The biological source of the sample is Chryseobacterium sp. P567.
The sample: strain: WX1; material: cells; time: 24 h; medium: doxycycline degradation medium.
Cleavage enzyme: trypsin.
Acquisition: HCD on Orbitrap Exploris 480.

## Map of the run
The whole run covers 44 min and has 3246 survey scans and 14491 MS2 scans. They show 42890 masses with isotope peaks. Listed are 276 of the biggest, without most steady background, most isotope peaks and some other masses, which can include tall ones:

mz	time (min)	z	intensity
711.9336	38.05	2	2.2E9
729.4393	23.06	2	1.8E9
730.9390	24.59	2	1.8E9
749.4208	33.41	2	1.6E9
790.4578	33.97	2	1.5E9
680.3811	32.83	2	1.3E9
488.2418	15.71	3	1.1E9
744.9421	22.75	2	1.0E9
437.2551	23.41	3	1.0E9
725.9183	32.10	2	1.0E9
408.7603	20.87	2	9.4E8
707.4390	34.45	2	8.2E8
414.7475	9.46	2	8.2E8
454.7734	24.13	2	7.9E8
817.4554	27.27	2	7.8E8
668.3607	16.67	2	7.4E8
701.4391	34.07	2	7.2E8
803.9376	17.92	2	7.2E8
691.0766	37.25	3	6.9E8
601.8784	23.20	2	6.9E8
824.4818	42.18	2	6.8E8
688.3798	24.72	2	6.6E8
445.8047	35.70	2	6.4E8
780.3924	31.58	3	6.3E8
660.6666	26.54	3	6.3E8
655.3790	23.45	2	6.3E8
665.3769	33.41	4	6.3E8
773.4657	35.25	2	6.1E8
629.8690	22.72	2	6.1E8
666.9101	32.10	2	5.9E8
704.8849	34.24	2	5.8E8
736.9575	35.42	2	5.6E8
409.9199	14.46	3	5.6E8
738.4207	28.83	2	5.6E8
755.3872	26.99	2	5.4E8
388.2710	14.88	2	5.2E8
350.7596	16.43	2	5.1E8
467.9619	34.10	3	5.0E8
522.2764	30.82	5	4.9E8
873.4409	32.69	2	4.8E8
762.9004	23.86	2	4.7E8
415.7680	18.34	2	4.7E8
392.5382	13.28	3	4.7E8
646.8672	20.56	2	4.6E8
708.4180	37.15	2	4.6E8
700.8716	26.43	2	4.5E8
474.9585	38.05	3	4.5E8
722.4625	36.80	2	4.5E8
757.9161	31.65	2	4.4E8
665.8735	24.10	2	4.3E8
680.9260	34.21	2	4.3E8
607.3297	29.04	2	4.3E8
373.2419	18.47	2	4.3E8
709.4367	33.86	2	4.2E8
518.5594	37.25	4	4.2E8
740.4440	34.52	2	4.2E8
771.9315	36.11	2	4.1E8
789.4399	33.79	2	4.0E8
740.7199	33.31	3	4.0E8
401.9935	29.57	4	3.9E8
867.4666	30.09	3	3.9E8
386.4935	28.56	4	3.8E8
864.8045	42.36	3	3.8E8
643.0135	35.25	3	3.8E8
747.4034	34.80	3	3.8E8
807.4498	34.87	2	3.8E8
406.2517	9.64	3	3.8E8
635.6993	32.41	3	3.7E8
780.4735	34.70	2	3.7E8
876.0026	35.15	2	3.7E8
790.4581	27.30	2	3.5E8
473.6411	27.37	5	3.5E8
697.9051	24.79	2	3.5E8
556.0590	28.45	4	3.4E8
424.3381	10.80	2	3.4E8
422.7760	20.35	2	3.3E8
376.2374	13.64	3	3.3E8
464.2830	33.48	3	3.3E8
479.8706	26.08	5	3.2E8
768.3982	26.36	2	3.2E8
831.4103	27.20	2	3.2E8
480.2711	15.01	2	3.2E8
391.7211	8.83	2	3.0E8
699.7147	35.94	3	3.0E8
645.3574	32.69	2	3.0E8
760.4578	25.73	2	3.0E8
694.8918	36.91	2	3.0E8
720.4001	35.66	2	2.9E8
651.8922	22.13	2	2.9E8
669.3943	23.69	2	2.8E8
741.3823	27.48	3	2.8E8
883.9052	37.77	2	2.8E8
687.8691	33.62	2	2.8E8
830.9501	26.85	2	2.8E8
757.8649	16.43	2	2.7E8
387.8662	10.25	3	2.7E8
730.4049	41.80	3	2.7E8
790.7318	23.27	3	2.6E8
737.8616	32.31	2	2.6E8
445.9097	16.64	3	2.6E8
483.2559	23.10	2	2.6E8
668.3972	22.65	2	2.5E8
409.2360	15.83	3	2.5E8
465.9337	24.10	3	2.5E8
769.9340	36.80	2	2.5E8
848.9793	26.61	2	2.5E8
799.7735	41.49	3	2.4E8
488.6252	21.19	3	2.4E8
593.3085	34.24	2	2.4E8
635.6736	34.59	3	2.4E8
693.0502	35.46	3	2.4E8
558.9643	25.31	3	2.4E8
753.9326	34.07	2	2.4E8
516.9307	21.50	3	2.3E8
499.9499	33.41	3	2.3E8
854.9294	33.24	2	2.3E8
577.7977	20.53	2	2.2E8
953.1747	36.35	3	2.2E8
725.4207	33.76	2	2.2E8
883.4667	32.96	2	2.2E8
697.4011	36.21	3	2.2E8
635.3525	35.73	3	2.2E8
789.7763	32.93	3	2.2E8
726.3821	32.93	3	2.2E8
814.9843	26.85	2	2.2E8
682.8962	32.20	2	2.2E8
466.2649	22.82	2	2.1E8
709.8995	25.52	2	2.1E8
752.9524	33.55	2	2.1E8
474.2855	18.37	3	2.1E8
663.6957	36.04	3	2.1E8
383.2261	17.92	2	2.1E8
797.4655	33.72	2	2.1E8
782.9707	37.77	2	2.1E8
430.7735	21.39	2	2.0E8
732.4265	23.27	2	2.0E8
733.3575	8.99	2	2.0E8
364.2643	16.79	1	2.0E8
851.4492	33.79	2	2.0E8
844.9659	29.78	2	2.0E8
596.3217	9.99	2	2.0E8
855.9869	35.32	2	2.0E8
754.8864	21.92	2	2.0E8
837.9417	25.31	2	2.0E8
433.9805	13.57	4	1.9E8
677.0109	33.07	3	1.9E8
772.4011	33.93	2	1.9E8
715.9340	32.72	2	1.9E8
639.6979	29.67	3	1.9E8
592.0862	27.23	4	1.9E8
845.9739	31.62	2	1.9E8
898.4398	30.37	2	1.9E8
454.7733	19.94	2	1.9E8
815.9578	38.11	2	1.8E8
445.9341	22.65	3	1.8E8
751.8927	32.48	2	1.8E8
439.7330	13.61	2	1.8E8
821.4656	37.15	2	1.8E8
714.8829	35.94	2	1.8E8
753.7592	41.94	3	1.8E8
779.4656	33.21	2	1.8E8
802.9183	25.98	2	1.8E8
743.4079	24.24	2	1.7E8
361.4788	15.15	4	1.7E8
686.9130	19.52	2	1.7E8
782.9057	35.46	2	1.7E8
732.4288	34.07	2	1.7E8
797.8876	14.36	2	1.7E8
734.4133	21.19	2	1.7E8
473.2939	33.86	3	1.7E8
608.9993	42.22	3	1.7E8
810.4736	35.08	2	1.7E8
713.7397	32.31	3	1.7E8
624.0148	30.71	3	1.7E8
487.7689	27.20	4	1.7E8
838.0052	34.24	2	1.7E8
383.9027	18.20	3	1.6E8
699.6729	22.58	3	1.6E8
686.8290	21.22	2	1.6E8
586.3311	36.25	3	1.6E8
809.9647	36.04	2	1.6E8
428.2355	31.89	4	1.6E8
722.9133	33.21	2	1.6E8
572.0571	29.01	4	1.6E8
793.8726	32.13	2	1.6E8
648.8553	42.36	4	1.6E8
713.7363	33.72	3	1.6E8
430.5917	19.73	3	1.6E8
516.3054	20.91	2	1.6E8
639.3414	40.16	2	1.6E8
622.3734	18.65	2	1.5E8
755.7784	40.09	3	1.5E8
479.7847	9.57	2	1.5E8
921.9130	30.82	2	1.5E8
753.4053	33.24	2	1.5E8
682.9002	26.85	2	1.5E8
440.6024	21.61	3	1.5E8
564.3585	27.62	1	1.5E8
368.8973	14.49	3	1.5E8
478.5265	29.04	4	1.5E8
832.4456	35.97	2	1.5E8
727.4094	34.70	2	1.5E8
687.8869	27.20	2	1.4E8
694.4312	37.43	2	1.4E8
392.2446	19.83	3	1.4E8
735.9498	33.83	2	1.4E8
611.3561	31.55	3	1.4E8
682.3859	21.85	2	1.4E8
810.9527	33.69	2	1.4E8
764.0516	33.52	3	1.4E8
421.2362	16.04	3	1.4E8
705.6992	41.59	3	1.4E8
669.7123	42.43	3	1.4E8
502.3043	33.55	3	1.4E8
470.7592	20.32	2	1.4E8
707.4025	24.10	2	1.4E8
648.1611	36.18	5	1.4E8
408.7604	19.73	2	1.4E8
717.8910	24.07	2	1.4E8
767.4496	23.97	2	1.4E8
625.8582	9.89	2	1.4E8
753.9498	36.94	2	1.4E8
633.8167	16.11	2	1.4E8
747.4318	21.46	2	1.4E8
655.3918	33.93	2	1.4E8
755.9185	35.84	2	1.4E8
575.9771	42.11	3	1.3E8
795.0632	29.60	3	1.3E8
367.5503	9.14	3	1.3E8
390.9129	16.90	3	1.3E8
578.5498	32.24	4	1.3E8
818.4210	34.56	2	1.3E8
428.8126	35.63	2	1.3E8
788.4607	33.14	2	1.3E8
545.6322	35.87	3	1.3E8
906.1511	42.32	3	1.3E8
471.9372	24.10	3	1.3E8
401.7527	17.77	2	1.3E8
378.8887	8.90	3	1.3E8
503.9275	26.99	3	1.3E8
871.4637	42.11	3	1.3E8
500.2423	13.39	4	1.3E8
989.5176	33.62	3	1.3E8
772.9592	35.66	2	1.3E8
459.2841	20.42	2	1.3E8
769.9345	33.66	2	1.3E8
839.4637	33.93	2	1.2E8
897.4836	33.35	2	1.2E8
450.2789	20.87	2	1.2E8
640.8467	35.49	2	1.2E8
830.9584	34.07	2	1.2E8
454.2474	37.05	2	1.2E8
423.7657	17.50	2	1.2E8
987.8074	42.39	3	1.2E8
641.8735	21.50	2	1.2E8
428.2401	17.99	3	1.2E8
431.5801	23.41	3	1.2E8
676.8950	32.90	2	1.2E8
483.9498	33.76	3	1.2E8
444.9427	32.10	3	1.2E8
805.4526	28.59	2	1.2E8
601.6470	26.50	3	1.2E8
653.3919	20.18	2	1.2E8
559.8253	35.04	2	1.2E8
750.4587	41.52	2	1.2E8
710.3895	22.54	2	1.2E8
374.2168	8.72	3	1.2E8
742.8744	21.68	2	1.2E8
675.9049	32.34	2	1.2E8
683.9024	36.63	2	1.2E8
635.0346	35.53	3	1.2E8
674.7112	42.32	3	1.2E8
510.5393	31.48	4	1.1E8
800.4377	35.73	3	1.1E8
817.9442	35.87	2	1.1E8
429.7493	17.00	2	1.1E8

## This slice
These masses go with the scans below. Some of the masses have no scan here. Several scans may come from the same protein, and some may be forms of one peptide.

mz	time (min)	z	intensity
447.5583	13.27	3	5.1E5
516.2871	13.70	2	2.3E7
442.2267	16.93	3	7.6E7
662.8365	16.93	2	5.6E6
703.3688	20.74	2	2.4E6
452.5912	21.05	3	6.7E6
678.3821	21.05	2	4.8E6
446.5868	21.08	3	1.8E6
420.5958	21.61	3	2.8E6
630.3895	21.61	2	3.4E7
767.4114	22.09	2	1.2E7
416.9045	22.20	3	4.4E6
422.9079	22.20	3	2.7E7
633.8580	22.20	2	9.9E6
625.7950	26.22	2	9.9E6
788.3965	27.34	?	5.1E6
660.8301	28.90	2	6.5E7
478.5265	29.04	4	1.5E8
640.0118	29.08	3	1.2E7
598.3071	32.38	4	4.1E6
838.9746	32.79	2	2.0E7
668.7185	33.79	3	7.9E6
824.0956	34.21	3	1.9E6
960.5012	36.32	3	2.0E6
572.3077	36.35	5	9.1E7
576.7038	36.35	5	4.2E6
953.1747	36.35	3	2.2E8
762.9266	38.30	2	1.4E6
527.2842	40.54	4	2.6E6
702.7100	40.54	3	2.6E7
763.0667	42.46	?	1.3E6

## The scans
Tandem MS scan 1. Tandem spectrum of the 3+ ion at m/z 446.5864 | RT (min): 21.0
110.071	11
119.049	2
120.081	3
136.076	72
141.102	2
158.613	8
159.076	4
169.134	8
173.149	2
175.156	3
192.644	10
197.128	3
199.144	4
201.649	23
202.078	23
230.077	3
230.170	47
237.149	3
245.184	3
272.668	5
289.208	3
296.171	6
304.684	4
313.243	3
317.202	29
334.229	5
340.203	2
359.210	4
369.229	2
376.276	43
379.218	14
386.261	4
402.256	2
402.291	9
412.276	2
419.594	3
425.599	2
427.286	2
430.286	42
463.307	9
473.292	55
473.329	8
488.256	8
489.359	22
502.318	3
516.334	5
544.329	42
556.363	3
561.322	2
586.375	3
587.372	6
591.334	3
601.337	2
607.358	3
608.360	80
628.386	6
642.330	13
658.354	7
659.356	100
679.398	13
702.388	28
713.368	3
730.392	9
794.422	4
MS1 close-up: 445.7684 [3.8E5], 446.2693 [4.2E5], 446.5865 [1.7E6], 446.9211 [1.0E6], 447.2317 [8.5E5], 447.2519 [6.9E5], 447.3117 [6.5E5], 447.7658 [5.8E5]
Interpreted peaks:
136.08 imm(Y)
230.08 int. ND
230.17 cleaved tag
289.21 a1
296.17 y3-NH3 2+
304.68 y3 2+
317.20 b1
340.20 y4 2+
376.28 y1
402.29 a2
412.28 b2-H2O
427.29 y2-H2O
430.29 b2
516.33 a3
544.33 b3
591.33 y3-NH3
608.36 y3
642.33 b4-NH3
659.36 b4
679.40 y4
713.37 b5-NH3
730.39 b5
794.42 y5
Interpretation: (+229.16)-SINDAYS(-18.01)K(+229.16)
Confidence in the match: 85%
Other possibilities: none found

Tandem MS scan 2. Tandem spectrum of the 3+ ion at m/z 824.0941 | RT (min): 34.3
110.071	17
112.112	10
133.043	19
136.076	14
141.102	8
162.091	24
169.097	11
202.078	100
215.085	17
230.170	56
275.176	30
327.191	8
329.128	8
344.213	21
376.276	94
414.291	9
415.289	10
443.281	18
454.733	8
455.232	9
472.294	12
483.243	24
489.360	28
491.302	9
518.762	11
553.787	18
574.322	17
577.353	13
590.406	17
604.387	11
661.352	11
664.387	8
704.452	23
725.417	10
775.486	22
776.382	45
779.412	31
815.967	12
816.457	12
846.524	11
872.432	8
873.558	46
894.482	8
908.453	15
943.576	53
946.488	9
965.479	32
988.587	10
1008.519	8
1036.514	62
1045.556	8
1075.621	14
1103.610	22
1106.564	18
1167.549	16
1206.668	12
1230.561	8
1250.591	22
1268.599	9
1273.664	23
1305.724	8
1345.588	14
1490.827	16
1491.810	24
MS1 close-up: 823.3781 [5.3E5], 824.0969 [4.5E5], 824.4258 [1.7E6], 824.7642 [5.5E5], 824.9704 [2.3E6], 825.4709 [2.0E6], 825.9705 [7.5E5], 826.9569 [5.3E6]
Interpreted peaks:
133.04 imm(C(cam))
136.08 imm(Y)
141.10 int. PA-CO
169.10 int. PA
230.17 cleaved tag
329.13 int. C(+57.02)PA
344.21 y4-NH3 2+
376.28 y1
414.29 b2
472.29 y7 2+
489.36 y2
577.35 b3
590.41 y3
664.39 b4
704.45 y4
775.49 y5
779.41 b5
846.52 y6
908.45 b6
943.58 y7
965.48 b7
1008.52 a8
1036.51 b8
1103.61 y8
1167.55 b9
1250.59 b10-H2O
1268.60 b10
Interpretation: (+229.16)-ALYSDEGAMTVC(+57.02)PAANTLK(+229.16)
Confidence in the match: 99%
Other possibilities: none found

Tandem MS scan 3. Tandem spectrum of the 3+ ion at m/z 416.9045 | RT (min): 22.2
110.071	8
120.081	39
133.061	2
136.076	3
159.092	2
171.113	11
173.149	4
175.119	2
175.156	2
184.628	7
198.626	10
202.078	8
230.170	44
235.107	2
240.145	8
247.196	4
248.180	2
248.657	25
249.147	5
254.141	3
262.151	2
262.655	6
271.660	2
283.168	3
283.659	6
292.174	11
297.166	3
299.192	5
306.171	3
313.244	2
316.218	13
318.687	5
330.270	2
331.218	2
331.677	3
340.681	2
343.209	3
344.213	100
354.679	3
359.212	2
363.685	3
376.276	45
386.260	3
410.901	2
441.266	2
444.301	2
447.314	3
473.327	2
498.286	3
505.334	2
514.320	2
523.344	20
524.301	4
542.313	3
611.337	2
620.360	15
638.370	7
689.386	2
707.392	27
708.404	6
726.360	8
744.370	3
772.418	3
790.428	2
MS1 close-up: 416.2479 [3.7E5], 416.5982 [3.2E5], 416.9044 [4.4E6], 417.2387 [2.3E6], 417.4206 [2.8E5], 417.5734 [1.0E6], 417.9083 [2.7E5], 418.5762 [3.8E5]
Interpreted peaks:
120.08 imm(F)
230.17 cleaved tag
316.22 a1
344.21 b1
376.28 y1
410.90 parent-H2O 3+
441.27 b2
505.33 y2-H2O
514.32 a3
523.34 y2
524.30 b3-H2O
542.31 b3
611.34 b4
620.36 y3-H2O
638.37 y3
689.39 y4-H2O
707.39 y4
726.36 b5
790.43 y5-H2O
Interpretation: (+229.16)-NPTS(-18.01)DFK(+229.16)
Confidence in the match: 80%
Other possibilities: (+229.16)-NPTSD(-18.01)FK(+229.16) (prob. 5%)

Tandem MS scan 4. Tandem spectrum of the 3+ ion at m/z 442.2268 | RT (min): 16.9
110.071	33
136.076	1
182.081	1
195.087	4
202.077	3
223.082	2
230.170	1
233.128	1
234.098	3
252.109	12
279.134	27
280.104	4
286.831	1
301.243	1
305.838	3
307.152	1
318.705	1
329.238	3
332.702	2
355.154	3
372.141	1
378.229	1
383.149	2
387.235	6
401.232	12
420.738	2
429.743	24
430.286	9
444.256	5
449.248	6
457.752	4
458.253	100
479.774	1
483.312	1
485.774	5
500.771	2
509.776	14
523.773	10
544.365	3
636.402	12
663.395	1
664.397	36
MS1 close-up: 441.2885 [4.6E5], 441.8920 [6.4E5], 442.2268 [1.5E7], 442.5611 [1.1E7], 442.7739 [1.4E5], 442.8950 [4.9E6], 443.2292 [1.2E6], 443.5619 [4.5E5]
Interpreted peaks:
110.07 imm(H)
136.08 imm(Y)
182.08 y1
195.09 int. HG
230.17 cleaved tag
252.11 int. HGG
279.13 y2
301.24 a1
329.24 b1
332.70 b4 2+
383.15 int. HGGM
401.23 b5 2+
420.74 b6-H2O 2+
429.74 b6 2+
430.29 b2
449.25 b7-H2O 2+
458.25 b7 2+
523.77 b8 2+
636.40 a4
664.40 b4
Interpretation: (+229.16)-VTPHHGGMPY
Confidence in the match: 99%
Other possibilities: none found

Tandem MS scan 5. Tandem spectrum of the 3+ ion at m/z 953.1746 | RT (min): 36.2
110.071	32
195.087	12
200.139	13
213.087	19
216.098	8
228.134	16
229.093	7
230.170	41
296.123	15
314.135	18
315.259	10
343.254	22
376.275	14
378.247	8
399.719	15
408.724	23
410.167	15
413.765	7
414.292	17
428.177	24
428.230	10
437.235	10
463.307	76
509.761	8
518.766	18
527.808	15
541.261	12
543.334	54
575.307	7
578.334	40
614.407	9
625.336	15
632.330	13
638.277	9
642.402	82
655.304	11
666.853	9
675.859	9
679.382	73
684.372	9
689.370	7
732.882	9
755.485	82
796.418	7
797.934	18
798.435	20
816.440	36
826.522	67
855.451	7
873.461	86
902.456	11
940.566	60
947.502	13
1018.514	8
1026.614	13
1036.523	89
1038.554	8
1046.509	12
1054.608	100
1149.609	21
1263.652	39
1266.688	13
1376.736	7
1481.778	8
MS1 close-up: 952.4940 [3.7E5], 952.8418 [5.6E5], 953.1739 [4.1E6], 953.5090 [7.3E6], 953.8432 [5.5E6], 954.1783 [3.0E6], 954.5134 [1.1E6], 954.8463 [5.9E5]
Interpreted peaks:
110.07 imm(H)
195.09 int. GH
200.14 int. NI-CO
213.09 int. PD
216.10 int. TN
228.13 int. NI
229.09 int. NN
230.17 cleaved tag
296.12 int. PDT-H2O
314.14 int. PDT
315.26 a1
343.25 b1
376.28 y1
399.72 y5-H2O 2+
408.72 y5 2+
414.29 b2
428.18 int. NPDT
428.23 y6-H2O 2+
437.24 y6 2+
463.31 y2
509.76 y7-H2O 2+
518.77 y7 2+
541.26 int. PDTNI
543.33 b3
575.31 y8 2+
578.33 y3
614.41 a4
632.33 y9 2+
642.40 b4
655.30 int. PDTNIN
679.38 y4
755.49 b5
796.42 y12 2+
798.44 y5-H2O
816.44 y5
826.52 b6
855.45 y6-H2O
873.46 y6
902.46 y14 2+
940.57 b7
947.50 parent-NH3 3+
1018.51 y7-H2O
1026.61 a8
1036.52 y7
1054.61 b8
1149.61 y8
1263.65 y9
1266.69 b10
1376.74 y10
1481.78 b12
Interpretation: (+229.16)-LAEVLANNPDTNINIYGHTDSK(+229.16)
Confidence in the match: 99%
Other possibilities: none found

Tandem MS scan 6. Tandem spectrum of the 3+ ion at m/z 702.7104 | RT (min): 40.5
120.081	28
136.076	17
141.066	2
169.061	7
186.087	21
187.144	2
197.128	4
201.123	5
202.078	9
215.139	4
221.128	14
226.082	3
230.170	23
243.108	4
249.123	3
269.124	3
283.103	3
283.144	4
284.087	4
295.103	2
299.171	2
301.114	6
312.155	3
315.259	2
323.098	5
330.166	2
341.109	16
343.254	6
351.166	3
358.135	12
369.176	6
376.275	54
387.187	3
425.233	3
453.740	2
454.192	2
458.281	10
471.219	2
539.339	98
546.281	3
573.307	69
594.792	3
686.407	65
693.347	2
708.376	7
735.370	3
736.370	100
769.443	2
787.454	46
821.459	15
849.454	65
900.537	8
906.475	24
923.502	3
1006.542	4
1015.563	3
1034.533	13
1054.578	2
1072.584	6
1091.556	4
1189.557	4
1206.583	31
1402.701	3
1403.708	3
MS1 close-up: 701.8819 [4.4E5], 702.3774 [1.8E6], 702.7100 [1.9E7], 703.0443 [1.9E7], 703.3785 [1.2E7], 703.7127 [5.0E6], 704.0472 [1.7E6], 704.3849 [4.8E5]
Interpreted peaks:
120.08 imm(F)
136.08 imm(Y)
186.09 int. GQ
187.14 int. LT-CO
197.13 int. LT-H2O
215.14 int. LT
221.13 int. TF-CO
230.17 cleaved tag
243.11 int. GQG
249.12 int. TF
299.17 int. IGQ
301.11 int. QGD
312.16 int. DLT-H2O
315.26 a1
330.17 int. DLT
343.25 b1
358.14 int. GQGD
376.28 y1
387.19 int. GDLT
458.28 b2
539.34 y2
573.31 b3
686.41 y3
708.38 a4
736.37 b4
769.44 y4-H2O
787.45 y4
821.46 a5
849.45 b5
900.54 y5
906.48 b6
1006.54 a7
1015.56 y6
1034.53 b7
1054.58 y7-H2O
1072.58 y7
1091.56 b8
1189.56 b9-NH3
1206.58 b9
1402.70 b11-H2O
1403.71 b11-H2O 13C
Interpretation: (+229.16)-LDDYIGQGDLTFYK(+229.16)
Confidence in the match: 99%
Other possibilities: none found

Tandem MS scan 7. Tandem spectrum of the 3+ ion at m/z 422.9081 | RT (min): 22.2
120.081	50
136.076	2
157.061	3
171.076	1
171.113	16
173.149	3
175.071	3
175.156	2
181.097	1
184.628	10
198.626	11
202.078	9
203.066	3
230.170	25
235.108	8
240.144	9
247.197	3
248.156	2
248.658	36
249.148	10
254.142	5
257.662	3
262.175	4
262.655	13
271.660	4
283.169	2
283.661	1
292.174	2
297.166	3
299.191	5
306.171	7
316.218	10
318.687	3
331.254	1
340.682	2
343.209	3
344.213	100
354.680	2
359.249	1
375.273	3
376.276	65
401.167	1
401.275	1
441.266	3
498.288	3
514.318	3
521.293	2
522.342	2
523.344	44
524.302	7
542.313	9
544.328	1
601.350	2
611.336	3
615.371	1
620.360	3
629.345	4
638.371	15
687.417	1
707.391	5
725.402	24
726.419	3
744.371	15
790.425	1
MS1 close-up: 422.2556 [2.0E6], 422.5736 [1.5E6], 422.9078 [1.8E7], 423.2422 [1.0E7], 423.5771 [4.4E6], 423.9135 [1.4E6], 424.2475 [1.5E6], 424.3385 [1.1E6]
Interpreted peaks:
120.08 imm(F)
175.07 int. SD-CO
203.07 int. SD
230.17 cleaved tag
262.18 y2 2+
316.22 a1
344.21 b1
359.25 y1-NH3
376.28 y1
401.17 int. PTSD
441.27 b2
514.32 a3
523.34 y2
524.30 b3-H2O
542.31 b3
601.35 a4
611.34 b4-H2O
620.36 y3-H2O
629.35 b4
638.37 y3
707.39 y4-H2O
725.40 y4
744.37 b5
Interpretation: (+229.16)-NPTSDFK(+229.16)
Confidence in the match: 99%
Other possibilities: none found

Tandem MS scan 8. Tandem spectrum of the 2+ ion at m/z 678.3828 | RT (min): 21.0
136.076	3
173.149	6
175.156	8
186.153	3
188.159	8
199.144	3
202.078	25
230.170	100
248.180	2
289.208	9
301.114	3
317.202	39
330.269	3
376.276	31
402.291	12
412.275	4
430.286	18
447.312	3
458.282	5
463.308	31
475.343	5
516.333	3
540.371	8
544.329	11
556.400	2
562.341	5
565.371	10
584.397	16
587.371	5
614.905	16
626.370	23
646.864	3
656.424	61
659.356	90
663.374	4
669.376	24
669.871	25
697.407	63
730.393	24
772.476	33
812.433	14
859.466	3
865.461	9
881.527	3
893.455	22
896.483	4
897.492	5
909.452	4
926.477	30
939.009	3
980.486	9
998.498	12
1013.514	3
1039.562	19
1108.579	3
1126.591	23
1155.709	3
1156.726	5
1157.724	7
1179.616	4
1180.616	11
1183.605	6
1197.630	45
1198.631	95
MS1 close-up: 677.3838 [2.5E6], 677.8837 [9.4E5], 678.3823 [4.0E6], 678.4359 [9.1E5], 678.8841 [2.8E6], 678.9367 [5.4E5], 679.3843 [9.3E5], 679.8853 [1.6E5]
Relative to scan 1, this peptide measures about 18.01 Da heavier. Recurring here: scan 1's b1, b2, b3, b4, b5 and y1. Shifted by that mass: scan 1's y3 to 626.37, y4 to 697.41, y5 to 812.43.
Interpreted peaks:
136.08 imm(Y)
230.17 cleaved tag
289.21 a1
301.11 int. NDA
317.20 b1
376.28 y1
402.29 a2
412.28 b2-H2O
430.29 b2
463.31 y2
516.33 a3
544.33 b3
626.37 y3
659.36 b4
669.38 parent-H2O 2+
669.87 parent-NH3 2+
697.41 y4
730.39 b5
812.43 y5
865.46 a6
893.46 b6
909.45 y6-NH3
926.48 y6
980.49 b7
1039.56 y7
Interpretation: (+229.16)-SINDAYSK(+229.16)
Confidence in the match: 99%
Other possibilities: none found

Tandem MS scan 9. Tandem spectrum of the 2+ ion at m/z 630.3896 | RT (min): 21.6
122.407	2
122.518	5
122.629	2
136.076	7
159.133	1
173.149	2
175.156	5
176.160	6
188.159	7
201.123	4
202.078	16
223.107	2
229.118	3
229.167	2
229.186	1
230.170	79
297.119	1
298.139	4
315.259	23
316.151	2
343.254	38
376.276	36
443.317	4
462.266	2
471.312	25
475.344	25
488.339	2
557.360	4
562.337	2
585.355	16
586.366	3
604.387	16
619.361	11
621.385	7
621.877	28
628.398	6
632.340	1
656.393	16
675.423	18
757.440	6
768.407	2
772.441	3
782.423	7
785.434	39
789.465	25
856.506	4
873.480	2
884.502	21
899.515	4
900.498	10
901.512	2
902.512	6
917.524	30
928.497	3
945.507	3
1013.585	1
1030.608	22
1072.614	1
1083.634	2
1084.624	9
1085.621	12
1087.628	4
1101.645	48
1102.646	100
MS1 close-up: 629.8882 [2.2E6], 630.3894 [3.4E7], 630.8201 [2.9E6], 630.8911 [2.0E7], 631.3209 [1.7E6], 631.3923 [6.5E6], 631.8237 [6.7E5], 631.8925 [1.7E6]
Interpreted peaks:
201.12 int. EV-CO
229.12 int. EV
230.17 cleaved tag
315.26 a1
343.25 b1
376.28 y1
443.32 a2
471.31 b2
475.34 y2
557.36 a3
585.36 b3
604.39 y3
621.39 parent-H2O 2+
621.88 parent-NH3 2+
628.40 a4
656.39 b4
675.42 y4
757.44 a5
768.41 b5-NH3
772.44 y5-NH3
785.43 b5
789.47 y5
856.51 a6
884.50 b6
899.52 y6-H2O
900.50 y6-NH3
917.52 y6
Interpretation: (+229.16)-LQNAEVK(+229.16)
Confidence in the match: 99%
Other possibilities: none found

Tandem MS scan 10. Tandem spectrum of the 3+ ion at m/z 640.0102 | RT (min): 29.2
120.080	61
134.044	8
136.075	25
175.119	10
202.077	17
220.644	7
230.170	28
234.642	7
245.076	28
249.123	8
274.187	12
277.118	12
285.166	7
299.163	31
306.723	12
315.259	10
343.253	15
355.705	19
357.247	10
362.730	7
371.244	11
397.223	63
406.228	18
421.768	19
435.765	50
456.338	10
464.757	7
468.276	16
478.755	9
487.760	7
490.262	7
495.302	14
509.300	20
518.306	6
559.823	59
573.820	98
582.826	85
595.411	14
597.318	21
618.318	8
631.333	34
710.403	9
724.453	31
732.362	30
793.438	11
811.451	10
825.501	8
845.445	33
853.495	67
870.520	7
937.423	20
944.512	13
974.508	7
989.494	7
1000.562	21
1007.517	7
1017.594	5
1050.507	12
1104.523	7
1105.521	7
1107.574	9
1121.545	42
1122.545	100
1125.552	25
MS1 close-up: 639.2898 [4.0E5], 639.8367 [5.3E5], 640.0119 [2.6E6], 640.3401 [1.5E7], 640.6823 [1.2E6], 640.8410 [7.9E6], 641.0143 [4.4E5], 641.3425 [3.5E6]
Interpreted peaks:
136.08 imm(Y)
175.12 y1
230.17 cleaved tag
234.64 b2 2+
274.19 y2
299.16 b3 2+
355.71 b4 2+
397.22 b5-H2O 2+
406.23 b5 2+
468.28 b2
478.76 b6-H2O 2+
487.76 b6 2+
490.26 y4
597.32 b3
618.32 y5
710.40 b4
732.36 y6
793.44 b5-H2O
811.45 b5
845.45 y7
944.51 y8
974.51 b6
1107.57 y9
Interpretation: (+229.16)-THELTYVLNQSEVR
Confidence in the match: 99%
Other possibilities: none found

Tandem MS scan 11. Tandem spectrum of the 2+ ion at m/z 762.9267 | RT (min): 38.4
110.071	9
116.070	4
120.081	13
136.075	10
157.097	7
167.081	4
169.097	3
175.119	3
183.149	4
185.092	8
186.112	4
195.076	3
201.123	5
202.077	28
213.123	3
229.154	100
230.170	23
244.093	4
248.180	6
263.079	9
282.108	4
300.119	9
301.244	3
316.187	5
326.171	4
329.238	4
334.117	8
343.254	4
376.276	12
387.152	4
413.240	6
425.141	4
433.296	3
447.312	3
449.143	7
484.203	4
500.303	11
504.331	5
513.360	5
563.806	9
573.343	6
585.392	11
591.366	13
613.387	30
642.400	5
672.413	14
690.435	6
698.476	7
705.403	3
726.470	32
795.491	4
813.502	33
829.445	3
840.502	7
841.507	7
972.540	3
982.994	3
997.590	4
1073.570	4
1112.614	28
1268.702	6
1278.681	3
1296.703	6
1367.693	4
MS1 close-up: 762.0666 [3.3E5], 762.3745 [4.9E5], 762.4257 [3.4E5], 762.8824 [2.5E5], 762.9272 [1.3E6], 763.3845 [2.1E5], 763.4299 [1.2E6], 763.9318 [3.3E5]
Interpreted peaks:
157.10 int. SP-CO
167.08 int. SP-H2O
185.09 int. SP
201.12 int. IS
229.15 y2
230.17 cleaved tag
282.11 int. PSD-H2O
300.12 int. PSD
301.24 a1
316.19 y3
329.24 b1
387.15 int. SPSD
413.24 y4
484.20 int. PSDPS
500.30 b3
585.39 a4
613.39 b4
698.48 a5
726.47 b5
795.49 b6-H2O
813.50 b6
997.59 b8
1112.61 b9
1268.70 a11
1278.68 b11-H2O
1296.70 b11
Interpretation: (+229.16)-VGNLISPSDPSPL
Confidence in the match: 99%
Other possibilities: none found

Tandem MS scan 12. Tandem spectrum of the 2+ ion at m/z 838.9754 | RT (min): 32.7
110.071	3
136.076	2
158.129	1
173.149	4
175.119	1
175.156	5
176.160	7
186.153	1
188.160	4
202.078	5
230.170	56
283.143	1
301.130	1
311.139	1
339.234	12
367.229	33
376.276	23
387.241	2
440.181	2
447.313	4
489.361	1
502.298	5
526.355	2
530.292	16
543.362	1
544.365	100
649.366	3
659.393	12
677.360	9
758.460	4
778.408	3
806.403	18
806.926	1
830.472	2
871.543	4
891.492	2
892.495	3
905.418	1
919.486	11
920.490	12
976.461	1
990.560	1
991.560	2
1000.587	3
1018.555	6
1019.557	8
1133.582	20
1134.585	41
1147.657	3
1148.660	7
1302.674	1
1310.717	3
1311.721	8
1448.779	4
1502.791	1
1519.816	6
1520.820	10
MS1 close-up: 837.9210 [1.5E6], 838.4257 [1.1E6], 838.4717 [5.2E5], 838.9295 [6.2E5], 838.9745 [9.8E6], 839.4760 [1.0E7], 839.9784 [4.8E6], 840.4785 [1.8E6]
Interpreted peaks:
110.07 imm(H)
136.08 imm(Y)
230.17 cleaved tag
283.14 int. YF-CO
311.14 int. YF
339.23 a1
367.23 b1
376.28 y1
440.18 int. YFE
447.31 y2
502.30 a2
526.36 y3-H2O
530.29 b2
544.37 y3
649.37 a3
659.39 y4
677.36 b3
758.46 y5
778.41 a4
806.40 b4
871.54 y6
891.49 a5
892.50 a5 13C
919.49 b5
920.49 b5 13C
990.56 a6
1000.59 y7
1018.56 b6
1133.58 b7
1147.66 y8
1310.72 y9
Interpretation: (+229.16)-HYFELVDPAK(+229.16)
Confidence in the match: 99%
Other possibilities: none found

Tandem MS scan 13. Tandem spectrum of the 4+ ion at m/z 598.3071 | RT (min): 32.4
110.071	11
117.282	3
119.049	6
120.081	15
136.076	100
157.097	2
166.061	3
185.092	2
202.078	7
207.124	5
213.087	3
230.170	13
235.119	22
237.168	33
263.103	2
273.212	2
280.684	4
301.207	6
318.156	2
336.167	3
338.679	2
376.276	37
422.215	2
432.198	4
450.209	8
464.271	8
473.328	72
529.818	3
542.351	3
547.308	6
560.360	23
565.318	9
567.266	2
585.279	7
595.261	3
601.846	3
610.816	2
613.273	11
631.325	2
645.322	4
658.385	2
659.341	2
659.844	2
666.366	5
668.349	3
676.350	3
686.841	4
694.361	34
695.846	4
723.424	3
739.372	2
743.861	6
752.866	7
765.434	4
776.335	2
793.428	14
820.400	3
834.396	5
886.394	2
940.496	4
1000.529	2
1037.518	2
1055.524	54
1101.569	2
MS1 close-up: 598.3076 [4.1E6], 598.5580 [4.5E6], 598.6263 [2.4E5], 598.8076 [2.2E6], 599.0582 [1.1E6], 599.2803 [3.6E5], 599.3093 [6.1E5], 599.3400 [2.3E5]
Interpreted peaks:
110.07 imm(H)
120.08 imm(F)
136.08 imm(Y)
157.10 int. SP-CO
185.09 int. SP
207.12 int. PH-CO
213.09 int. DP
230.17 cleaved tag
235.12 int. PH
237.17 y2 2+
263.10 int. FD
273.21 a1
280.68 y3 2+
301.21 b1
318.16 int. PHT-H2O
336.17 int. PHT
376.28 y1
450.21 int. PHTN
464.27 b2
473.33 y2
542.35 y3-H2O
547.31 b3-H2O
560.36 y3
565.32 b3
610.82 y8-H2O 2+
613.27 int. PHTNY
645.32 b9 2+
659.34 y9-H2O 2+
659.84 y9-H2O 2+ 13C
666.37 a4
668.35 y9 2+
676.35 b4-H2O
686.84 b10-H2O 2+
694.36 b4
695.85 b10 2+
723.42 y4
743.86 b11-H2O 2+
752.87 b11 2+
765.43 a5
776.34 int. PHTNYY
793.43 b5
834.40 b12 2+
940.50 b6
1000.53 y6
1037.52 b7-H2O
1055.52 b7
1101.57 y7
Interpretation: (+229.16)-AYTEVFDPHTNYYSPK(+229.16)
Confidence in the match: 99%
Other possibilities: none found

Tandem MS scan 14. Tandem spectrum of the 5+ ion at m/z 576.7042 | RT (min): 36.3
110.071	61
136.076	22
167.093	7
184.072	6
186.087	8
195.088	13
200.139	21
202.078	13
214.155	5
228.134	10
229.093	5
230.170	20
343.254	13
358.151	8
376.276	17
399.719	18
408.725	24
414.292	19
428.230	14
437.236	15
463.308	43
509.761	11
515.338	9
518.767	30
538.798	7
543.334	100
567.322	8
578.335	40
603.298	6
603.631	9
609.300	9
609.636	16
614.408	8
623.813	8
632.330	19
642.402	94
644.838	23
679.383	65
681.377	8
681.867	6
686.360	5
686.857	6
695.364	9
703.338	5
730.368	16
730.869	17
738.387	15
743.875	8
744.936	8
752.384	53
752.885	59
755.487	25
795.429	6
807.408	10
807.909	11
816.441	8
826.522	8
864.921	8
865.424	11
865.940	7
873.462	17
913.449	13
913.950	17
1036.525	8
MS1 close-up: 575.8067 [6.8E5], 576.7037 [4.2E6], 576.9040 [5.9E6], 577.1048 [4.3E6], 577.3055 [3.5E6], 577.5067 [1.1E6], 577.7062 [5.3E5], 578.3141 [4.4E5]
Compared with scan 5, the neutral mass is about 21.98 Da heavier. Shared peaks include scan 5's y4, y5, y5 2+, y6, y6 2+, y7, y7 2+ and y9 2+. Moved by the same mass, divided by the ion's charge: that scan's y14 2+ to 913.45.
Interpreted peaks:
110.07 imm(H)
136.08 imm(Y)
167.09 int. GH-CO
186.09 int. AN
195.09 int. GH
200.14 int. NI-CO
228.13 int. NI
229.09 int. NN
230.17 cleaved tag
343.25 b1
358.15 int. YGH
376.28 y1
399.72 y5-H2O 2+
408.73 y5 2+
414.29 b2
428.23 y6-H2O 2+
437.24 y6 2+
463.31 y2
509.76 y7-H2O 2+
515.34 a3
518.77 y7 2+
543.33 b3
578.34 y3
609.30 y14 3+
609.64 y14 3+ 13C
614.41 a4
623.81 y9-NH3 2+
632.33 y9 2+
642.40 b4
679.38 y4
755.49 b5
816.44 y5
826.52 b6
864.92 y13 2+
865.42 y13 2+ 13C
873.46 y6
913.45 y14 2+
913.95 y14 2+ 13C
1036.53 y7
Interpretation: (+229.16)-LAEVLANNPDTNINIYGHTDSK(+229.16) with a sodium ion in place of a proton (+21.982 Da) (unlocalised)
Confidence in the match: 90%
Other possibilities: none found

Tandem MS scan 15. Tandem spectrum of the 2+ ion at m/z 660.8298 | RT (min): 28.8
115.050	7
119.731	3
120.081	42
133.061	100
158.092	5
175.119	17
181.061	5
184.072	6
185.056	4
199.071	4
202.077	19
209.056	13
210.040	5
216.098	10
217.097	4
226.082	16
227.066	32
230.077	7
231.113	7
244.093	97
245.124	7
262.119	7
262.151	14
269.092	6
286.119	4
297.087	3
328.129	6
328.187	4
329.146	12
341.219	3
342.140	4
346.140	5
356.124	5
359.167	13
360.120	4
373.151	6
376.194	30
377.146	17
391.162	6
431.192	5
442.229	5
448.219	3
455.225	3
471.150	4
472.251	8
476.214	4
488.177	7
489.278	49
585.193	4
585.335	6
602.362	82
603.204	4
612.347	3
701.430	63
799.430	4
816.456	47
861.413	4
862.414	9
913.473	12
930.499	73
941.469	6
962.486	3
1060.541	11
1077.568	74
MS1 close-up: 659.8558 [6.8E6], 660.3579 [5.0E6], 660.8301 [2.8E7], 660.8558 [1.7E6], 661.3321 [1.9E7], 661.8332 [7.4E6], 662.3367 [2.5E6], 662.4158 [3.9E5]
Interpreted peaks:
120.08 imm(F)
158.09 y1-NH3
175.12 y1
216.10 a2
226.08 b2-H2O
227.07 b2-NH3
230.08 int. ND
244.09 b2
245.12 y2-NH3
262.12 int. FN
262.15 y2
328.19 int. DVL
329.15 int. NDV
341.22 int. LLN
359.17 y3-NH3
373.15 b3-H2O
376.19 y3
377.15 int. FND
391.16 b3
442.23 int. NDVL
472.25 y4-NH3
476.21 int. FNDV
488.18 b4-NH3
489.28 y4
585.34 y5-NH3
602.36 y5
603.20 b5-NH3
701.43 y6
799.43 y7-NH3
816.46 y7
913.47 y8-NH3
930.50 y8
1060.54 y9-NH3
1077.57 y9
Interpretation: DQFNDVLLNSR
Confidence in the match: 99%
Other possibilities: none found

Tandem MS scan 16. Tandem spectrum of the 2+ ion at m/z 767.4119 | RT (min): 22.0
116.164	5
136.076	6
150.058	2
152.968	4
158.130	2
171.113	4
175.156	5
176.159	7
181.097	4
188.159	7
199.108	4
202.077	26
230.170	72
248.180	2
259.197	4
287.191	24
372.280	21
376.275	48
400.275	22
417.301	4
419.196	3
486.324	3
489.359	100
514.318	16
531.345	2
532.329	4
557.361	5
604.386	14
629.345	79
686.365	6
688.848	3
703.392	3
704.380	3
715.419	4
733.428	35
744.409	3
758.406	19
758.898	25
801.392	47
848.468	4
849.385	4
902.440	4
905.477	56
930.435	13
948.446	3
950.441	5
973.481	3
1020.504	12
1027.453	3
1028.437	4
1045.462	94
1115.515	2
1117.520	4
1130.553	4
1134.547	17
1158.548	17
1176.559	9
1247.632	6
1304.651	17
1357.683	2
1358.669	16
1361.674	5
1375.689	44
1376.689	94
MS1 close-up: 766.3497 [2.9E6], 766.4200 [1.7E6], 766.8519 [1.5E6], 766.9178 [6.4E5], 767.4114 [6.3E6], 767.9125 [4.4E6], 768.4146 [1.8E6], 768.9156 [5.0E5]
Interpreted peaks:
230.17 cleaved tag
259.20 a1
287.19 b1
372.28 a2
376.28 y1
400.28 b2
486.32 a3
489.36 y2
514.32 b3
604.39 y3
629.35 b4
686.37 b5
715.42 y4-H2O
733.43 y4
758.41 parent-H2O 2+
758.90 parent-NH3 2+
801.39 b6
902.44 a7
905.48 y6
930.44 b7
1020.50 y7
1027.45 b8-H2O
1028.44 b8-NH3
1045.46 b8
1117.52 y8-NH3
1130.55 a9
1134.55 y8
1158.55 b9
1247.63 y9
Interpretation: (+229.16)-GINDGDEDIK(+229.16)
Confidence in the match: 99%
Other possibilities: none found

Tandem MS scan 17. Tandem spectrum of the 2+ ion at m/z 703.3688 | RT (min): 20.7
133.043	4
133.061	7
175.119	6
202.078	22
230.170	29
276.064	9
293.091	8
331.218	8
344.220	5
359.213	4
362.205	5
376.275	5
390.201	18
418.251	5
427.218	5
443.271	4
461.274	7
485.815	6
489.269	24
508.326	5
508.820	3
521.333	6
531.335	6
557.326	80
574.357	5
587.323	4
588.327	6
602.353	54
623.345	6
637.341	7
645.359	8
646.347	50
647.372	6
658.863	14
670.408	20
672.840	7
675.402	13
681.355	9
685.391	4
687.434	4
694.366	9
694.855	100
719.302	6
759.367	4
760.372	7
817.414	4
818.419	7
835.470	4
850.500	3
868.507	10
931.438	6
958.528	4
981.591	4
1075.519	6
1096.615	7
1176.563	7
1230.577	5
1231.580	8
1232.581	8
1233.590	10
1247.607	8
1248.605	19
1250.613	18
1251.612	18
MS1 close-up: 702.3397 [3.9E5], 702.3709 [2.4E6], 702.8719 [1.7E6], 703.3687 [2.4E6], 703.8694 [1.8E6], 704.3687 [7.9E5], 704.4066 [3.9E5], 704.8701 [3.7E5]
Interpreted peaks:
133.04 imm(C(cam))
133.06 y1
230.17 cleaved tag
276.06 y2-NH3
293.09 y2
331.22 b1
418.25 b2
427.22 int. PTLD
443.27 b6 2+
531.34 b3
557.33 b8 2+
637.34 b9 2+
670.41 b4-NH3
687.43 b4
694.37 parent-H2O 2+
694.86 parent-NH3 2+
719.30 y6
868.51 b6-NH3
981.59 b7-NH3
1075.52 y9
1096.62 b8-NH3
Interpretation: (+229.16)-TSIRPTLDC(+57.02)N
Confidence in the match: 99%
Other possibilities: none found

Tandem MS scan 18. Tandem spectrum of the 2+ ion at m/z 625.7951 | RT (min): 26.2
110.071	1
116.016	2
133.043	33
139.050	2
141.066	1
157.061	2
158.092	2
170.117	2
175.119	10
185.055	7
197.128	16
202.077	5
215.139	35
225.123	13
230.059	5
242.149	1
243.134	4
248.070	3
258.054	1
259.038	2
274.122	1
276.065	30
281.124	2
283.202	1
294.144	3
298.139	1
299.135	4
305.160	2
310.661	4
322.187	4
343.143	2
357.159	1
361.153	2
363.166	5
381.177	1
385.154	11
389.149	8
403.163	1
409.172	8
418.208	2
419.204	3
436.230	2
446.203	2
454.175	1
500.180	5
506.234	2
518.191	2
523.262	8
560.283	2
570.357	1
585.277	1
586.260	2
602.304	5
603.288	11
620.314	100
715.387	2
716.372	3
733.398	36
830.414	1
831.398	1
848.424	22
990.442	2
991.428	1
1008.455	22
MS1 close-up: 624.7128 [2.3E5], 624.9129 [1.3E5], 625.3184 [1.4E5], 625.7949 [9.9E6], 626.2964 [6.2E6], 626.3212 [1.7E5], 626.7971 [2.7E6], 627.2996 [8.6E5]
Interpreted peaks:
133.04 imm(C(cam))
158.09 y1-NH3
175.12 y1
215.14 a2
225.12 b2-H2O
243.13 b2
248.07 int. C(+57.02)D-CO
274.12 int. LC(+57.02)
276.07 int. C(+57.02)D
281.12 int. PSN-H2O
299.14 int. PSN
305.16 y2-NH3
310.66 y5 2+
322.19 y2
385.15 b3-H2O
389.15 int. LC(+57.02)D
403.16 b3
419.20 y3-NH3
436.23 y3
446.20 int. PSNF
500.18 b4-H2O
506.23 y4-NH3
518.19 b4
523.26 y4
602.30 y5-H2O
603.29 y5-NH3
620.31 y5
715.39 y6-H2O
716.37 y6-NH3
733.40 y6
830.41 y7-H2O
831.40 y7-NH3
848.42 y7
990.44 y8-H2O
991.43 y8-NH3
1008.46 y8
Interpretation: ELC(+57.02)DLPSNFR
Confidence in the match: 99%
Other possibilities: none found

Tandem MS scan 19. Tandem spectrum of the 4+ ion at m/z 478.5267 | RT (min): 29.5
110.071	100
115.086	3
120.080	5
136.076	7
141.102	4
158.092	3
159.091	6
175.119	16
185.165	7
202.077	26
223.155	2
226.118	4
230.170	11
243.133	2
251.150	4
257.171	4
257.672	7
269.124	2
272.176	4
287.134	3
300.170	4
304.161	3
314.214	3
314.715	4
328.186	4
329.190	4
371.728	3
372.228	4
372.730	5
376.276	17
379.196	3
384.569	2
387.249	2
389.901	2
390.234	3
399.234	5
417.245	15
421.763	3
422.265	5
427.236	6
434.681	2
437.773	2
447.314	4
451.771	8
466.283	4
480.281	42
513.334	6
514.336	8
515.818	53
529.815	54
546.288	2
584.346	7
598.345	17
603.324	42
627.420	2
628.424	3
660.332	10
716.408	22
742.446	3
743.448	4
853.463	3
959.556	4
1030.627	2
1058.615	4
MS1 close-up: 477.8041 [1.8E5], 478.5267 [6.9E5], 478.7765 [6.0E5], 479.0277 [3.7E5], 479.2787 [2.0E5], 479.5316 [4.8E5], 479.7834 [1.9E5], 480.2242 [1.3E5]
Interpreted peaks:
110.07 imm(H)
158.09 y1-NH3
159.09 imm(W)
175.12 y1
223.16 int. HL-CO
230.17 cleaved tag
243.13 int. LE
251.15 int. HL
272.18 int. LW-CO
287.13 y2-NH3
300.17 int. LW
304.16 y2
387.25 b3 2+
399.23 b7 3+
417.25 y3
427.24 y6 2+
451.77 b4 2+
480.28 b5 2+
529.82 b6 2+
598.35 b7 2+
603.32 y4
716.41 y5
853.46 y6
959.56 b5
1030.63 a6
1058.62 b6
Interpretation: (+229.16)-K(+229.16)EGEGVHLWLER
Confidence in the match: 99%
Other possibilities: none found

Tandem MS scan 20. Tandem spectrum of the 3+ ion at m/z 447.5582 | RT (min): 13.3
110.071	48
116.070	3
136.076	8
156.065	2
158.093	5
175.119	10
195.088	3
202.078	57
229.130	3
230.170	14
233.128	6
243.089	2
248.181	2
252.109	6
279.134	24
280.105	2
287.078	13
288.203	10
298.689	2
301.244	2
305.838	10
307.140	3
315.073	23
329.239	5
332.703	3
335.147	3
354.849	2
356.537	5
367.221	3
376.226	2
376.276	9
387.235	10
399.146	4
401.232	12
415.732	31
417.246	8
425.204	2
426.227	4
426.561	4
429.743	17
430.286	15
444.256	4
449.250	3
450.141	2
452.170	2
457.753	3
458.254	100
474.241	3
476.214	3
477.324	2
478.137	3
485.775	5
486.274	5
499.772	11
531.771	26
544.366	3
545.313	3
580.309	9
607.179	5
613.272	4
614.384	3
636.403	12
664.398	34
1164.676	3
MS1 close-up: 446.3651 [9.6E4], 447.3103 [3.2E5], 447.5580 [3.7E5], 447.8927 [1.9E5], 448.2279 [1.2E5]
Compared with scan 4, the neutral mass is about 15.99 Da heavier. Shared peaks include that scan's b1, b2, b4, b4 2+, b5 2+, b6 2+, b7 2+ and y2. Moved by the same mass, divided by the ion's charge: that scan's b8 2+ to 531.77.
Interpreted peaks:
110.07 imm(H)
136.08 imm(Y)
195.09 int. HG
230.17 cleaved tag
252.11 int. HGG
279.13 y2
301.24 a1
329.24 b1
332.70 b4 2+
399.15 int. HGGM(+15.99)
401.23 b5 2+
426.23 parent-CH4SO 3+
426.56 parent-CH4SO 3+ 13C
429.74 b6 2+
430.29 b2
449.25 b7-H2O 2+
458.25 b7 2+
476.21 y5-CH4SO
531.77 b8 2+
613.27 y6-CH4SO
636.40 a4
664.40 b4
Interpretation: (+229.16)-VTPHHGGM(+15.99)PY
Confidence in the match: 99%
Other possibilities: none found

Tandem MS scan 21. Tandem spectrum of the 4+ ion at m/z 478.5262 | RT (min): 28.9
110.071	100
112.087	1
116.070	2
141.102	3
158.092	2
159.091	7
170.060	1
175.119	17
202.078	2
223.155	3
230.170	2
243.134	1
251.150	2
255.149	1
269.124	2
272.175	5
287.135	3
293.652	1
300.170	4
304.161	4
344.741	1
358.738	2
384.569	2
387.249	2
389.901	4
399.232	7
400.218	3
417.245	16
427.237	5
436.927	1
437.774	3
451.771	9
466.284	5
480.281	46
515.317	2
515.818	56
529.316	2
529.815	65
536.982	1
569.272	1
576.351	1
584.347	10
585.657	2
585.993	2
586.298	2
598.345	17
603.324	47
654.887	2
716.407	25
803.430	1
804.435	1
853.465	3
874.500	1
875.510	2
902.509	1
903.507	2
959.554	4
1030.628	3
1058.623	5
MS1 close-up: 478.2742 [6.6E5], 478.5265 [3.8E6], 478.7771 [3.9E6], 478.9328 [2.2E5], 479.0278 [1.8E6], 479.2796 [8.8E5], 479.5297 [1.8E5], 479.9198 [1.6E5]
The same precursor as scan 19. The peaks in common include that scan's b7 3+, y1, y2, y3, y4, y5, y6 and y6 2+.
Interpreted peaks:
110.07 imm(H)
112.09 imm(R-NH3)
158.09 y1-NH3
159.09 imm(W)
175.12 y1
223.16 int. HL-CO
230.17 cleaved tag
243.13 int. LE
251.15 int. HL
272.18 int. LW-CO
287.14 y2-NH3
293.65 y4-NH3 2+
300.17 int. LW
304.16 y2
358.74 b2 2+
387.25 b3 2+
399.23 b7 3+
400.22 y3-NH3
417.25 y3
427.24 y6 2+
436.93 b8 3+
451.77 b4 2+
480.28 b5 2+
529.82 b6 2+
586.30 y4-NH3
598.35 b7 2+
603.32 y4
654.89 b8 2+
716.41 y5
853.47 y6
959.55 b5
1030.63 a6
1058.62 b6
Interpretation: (+229.16)-K(+229.16)EGEGVHLWLER
Confidence in the match: 99%
Other possibilities: none found

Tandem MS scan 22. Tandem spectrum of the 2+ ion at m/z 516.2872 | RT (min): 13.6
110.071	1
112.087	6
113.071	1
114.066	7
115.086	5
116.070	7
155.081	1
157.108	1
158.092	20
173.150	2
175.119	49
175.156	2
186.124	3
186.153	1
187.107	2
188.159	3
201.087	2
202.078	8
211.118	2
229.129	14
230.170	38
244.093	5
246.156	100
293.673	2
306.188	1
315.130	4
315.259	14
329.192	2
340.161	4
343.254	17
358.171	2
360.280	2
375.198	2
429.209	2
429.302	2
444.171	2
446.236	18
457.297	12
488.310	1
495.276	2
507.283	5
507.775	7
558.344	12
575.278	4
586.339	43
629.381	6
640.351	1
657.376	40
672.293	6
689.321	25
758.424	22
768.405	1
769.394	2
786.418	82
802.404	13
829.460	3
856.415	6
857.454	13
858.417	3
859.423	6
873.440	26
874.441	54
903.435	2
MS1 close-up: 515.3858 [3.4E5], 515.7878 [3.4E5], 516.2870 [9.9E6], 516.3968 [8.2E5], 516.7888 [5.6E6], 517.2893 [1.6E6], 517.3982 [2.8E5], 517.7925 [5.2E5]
Interpreted peaks:
112.09 imm(R-NH3)
157.11 y1-H2O
158.09 y1-NH3
175.12 y1
201.09 int. EA
229.13 y2-NH3
230.17 cleaved tag
244.09 int. NE
246.16 y2
315.13 int. NEA
315.26 a1
343.25 b1
358.17 y3-NH3
375.20 y3
429.21 y4-NH3
429.30 a2
444.17 int. NEAE
446.24 y4
457.30 b2
507.28 parent-H2O 2+
507.78 parent-NH3 2+
558.34 a3
575.28 y5
586.34 b3
629.38 a4
640.35 b4-NH3
657.38 b4
672.29 y6-NH3
689.32 y6
758.42 a5
768.41 b5-H2O
769.39 b5-NH3
786.42 b5
829.46 a6
857.45 b6
Interpretation: (+229.16)-INEAEAR
Confidence in the match: 99%
Other possibilities: none found

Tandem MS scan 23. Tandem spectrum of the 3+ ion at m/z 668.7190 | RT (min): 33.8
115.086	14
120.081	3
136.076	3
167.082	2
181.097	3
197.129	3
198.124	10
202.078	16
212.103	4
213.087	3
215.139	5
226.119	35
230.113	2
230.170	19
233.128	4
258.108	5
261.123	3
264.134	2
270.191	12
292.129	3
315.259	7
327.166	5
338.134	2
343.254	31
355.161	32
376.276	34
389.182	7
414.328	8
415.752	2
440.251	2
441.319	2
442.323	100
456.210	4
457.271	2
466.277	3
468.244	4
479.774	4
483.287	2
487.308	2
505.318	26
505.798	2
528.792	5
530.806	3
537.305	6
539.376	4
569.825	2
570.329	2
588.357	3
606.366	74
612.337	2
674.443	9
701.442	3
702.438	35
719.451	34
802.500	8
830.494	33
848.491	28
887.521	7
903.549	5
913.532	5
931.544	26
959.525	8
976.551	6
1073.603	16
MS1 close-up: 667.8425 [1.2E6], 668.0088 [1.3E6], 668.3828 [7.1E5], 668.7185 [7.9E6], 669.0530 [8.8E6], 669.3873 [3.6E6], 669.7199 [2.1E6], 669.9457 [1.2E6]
Interpreted peaks:
136.08 imm(Y)
197.13 int. VP
198.12 int. PQ-CO
212.10 int. QT-H2O
215.14 int. IT
226.12 int. PQ
230.11 int. QT
230.17 cleaved tag
233.13 int. PY-CO
258.11 int. QE
261.12 int. PY
264.13 int. YQ-CO
292.13 int. YQ
315.26 a1
327.17 int. QTP
343.25 b1
355.16 int. PQE
376.28 y1
389.18 int. PYQ
414.33 a2
442.32 b2
456.21 int. TPQE
468.24 int. PQEI
479.77 y6-H2O 2+
487.31 y2-H2O
505.32 y2
528.79 y7-NH3 2+
537.31 y7 2+
539.38 b3
588.36 y3-H2O
606.37 y3
674.44 a4
701.44 y4-H2O
702.44 b4
719.45 y4
802.50 a5
830.49 b5
848.49 y5
903.55 a6
913.53 b6-H2O
931.54 b6
959.53 y6-NH3
976.55 y6
1073.60 y7
Interpretation: (+229.16)-LVPYQTPQEITEK(+229.16)
Confidence in the match: 99%
Other possibilities: none found

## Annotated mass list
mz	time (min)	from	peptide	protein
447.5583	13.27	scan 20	(+229.16)-VTPHHGGM(+15.99)PY	Dipeptidase (A0A411DI90)
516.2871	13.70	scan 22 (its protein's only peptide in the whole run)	(+229.16)-INEAEAR	menA (rests on one peptide)
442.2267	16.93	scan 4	(+229.16)-VTPHHGGMPY	Dipeptidase (A0A411DI90)
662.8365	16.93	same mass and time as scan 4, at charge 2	(+229.16)-VTPHHGGMPY	Dipeptidase (A0A411DI90)
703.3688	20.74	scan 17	(+229.16)-TSIRPTLDC(+57.02)N	Dipeptidase (A0A411DI90)
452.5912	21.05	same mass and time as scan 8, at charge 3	(+229.16)-SINDAYSK(+229.16)	Tail-specific protease (A0A411DS04)
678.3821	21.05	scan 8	(+229.16)-SINDAYSK(+229.16)	Tail-specific protease (A0A411DS04)
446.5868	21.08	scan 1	(+229.16)-SINDAYS(-18.01)K(+229.16)	Tail-specific protease (A0A411DS04)
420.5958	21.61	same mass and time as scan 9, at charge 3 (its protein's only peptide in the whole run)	(+229.16)-LQNAEVK(+229.16)	DEAD/DEAH box helicase (A0A411DMS4) (rests on one peptide)
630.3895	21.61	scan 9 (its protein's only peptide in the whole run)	(+229.16)-LQNAEVK(+229.16)	DEAD/DEAH box helicase (A0A411DMS4) (rests on one peptide)
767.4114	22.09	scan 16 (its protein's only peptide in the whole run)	(+229.16)-GINDGDEDIK(+229.16)	rlmN (rests on one peptide)
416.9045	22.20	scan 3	(+229.16)-NPTS(-18.01)DFK(+229.16) (site uncertain)	YceI family protein (A0A411DHL6)
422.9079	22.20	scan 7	(+229.16)-NPTSDFK(+229.16)	YceI family protein (A0A411DHL6)
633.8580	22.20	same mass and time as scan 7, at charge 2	(+229.16)-NPTSDFK(+229.16)	YceI family protein (A0A411DHL6)
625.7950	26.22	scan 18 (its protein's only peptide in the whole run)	ELC(+57.02)DLPSNFR	carA (rests on one peptide)
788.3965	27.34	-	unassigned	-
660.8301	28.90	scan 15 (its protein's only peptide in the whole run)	DQFNDVLLNSR	pgk (rests on one peptide)
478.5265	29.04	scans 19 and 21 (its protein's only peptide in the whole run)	(+229.16)-K(+229.16)EGEGVHLWLER	ccoN (rests on one peptide)
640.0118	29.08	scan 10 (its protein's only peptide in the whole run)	(+229.16)-THELTYVLNQSEVR	AMP-binding protein (A0A411DJU1) (rests on one peptide)
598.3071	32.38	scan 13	(+229.16)-AYTEVFDPHTNYYSPK(+229.16)	Tail-specific protease (A0A411DS04)
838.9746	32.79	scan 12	(+229.16)-HYFELVDPAK(+229.16)	Tail-specific protease (A0A411DS04)
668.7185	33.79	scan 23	(+229.16)-LVPYQTPQEITEK(+229.16)	Dipeptidase (A0A411DI90)
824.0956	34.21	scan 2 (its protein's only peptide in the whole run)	(+229.16)-ALYSDEGAMTVC(+57.02)PAANTLK(+229.16)	DUF4303 domain-containing protein (A0A411DQ26) (rests on one peptide)
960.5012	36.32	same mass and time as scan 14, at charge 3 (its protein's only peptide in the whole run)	(+229.16)-LAEVLANNPDTNINIYGHTDSK(+229.16), carrying a sodium ion in place of a proton (+21.982 Da) at an undetermined site	OmpA family protein (A0A411DQU0) (rests on one peptide)
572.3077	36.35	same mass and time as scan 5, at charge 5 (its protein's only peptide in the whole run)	(+229.16)-LAEVLANNPDTNINIYGHTDSK(+229.16)	OmpA family protein (A0A411DQU0) (rests on one peptide)
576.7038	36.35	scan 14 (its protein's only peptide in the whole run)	(+229.16)-LAEVLANNPDTNINIYGHTDSK(+229.16) and a sodium ion in place of a proton (+21.982 Da), position not fixed by the fragments	OmpA family protein (A0A411DQU0) (rests on one peptide)
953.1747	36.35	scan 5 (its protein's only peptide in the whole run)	(+229.16)-LAEVLANNPDTNINIYGHTDSK(+229.16)	OmpA family protein (A0A411DQU0) (rests on one peptide)
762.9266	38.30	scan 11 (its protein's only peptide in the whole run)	(+229.16)-VGNLISPSDPSPL	Efflux RND transporter periplasmic adaptor subunit (A0A411DRV0) (rests on one peptide)
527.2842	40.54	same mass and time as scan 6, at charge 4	(+229.16)-LDDYIGQGDLTFYK(+229.16)	Tail-specific protease (A0A411DS04)
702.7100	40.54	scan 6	(+229.16)-LDDYIGQGDLTFYK(+229.16)	Tail-specific protease (A0A411DS04)
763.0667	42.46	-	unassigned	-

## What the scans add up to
- Scans 1, 6, 8, 12 and 13: 4 peptides of Tail-specific protease (EU348_19075, A0A411DS04, Chryseobacterium indologenes). These scans cover residues 53-60, 65-74, 92-105 and 240-255 of its 709 residues.
- Scans 4, 17, 20 and 23: 3 peptides of Dipeptidase (EU348_02590, A0A411DI90, Chryseobacterium indologenes). These scans cover residues 298-307, 334-346 and 363-372 of its 459 residues.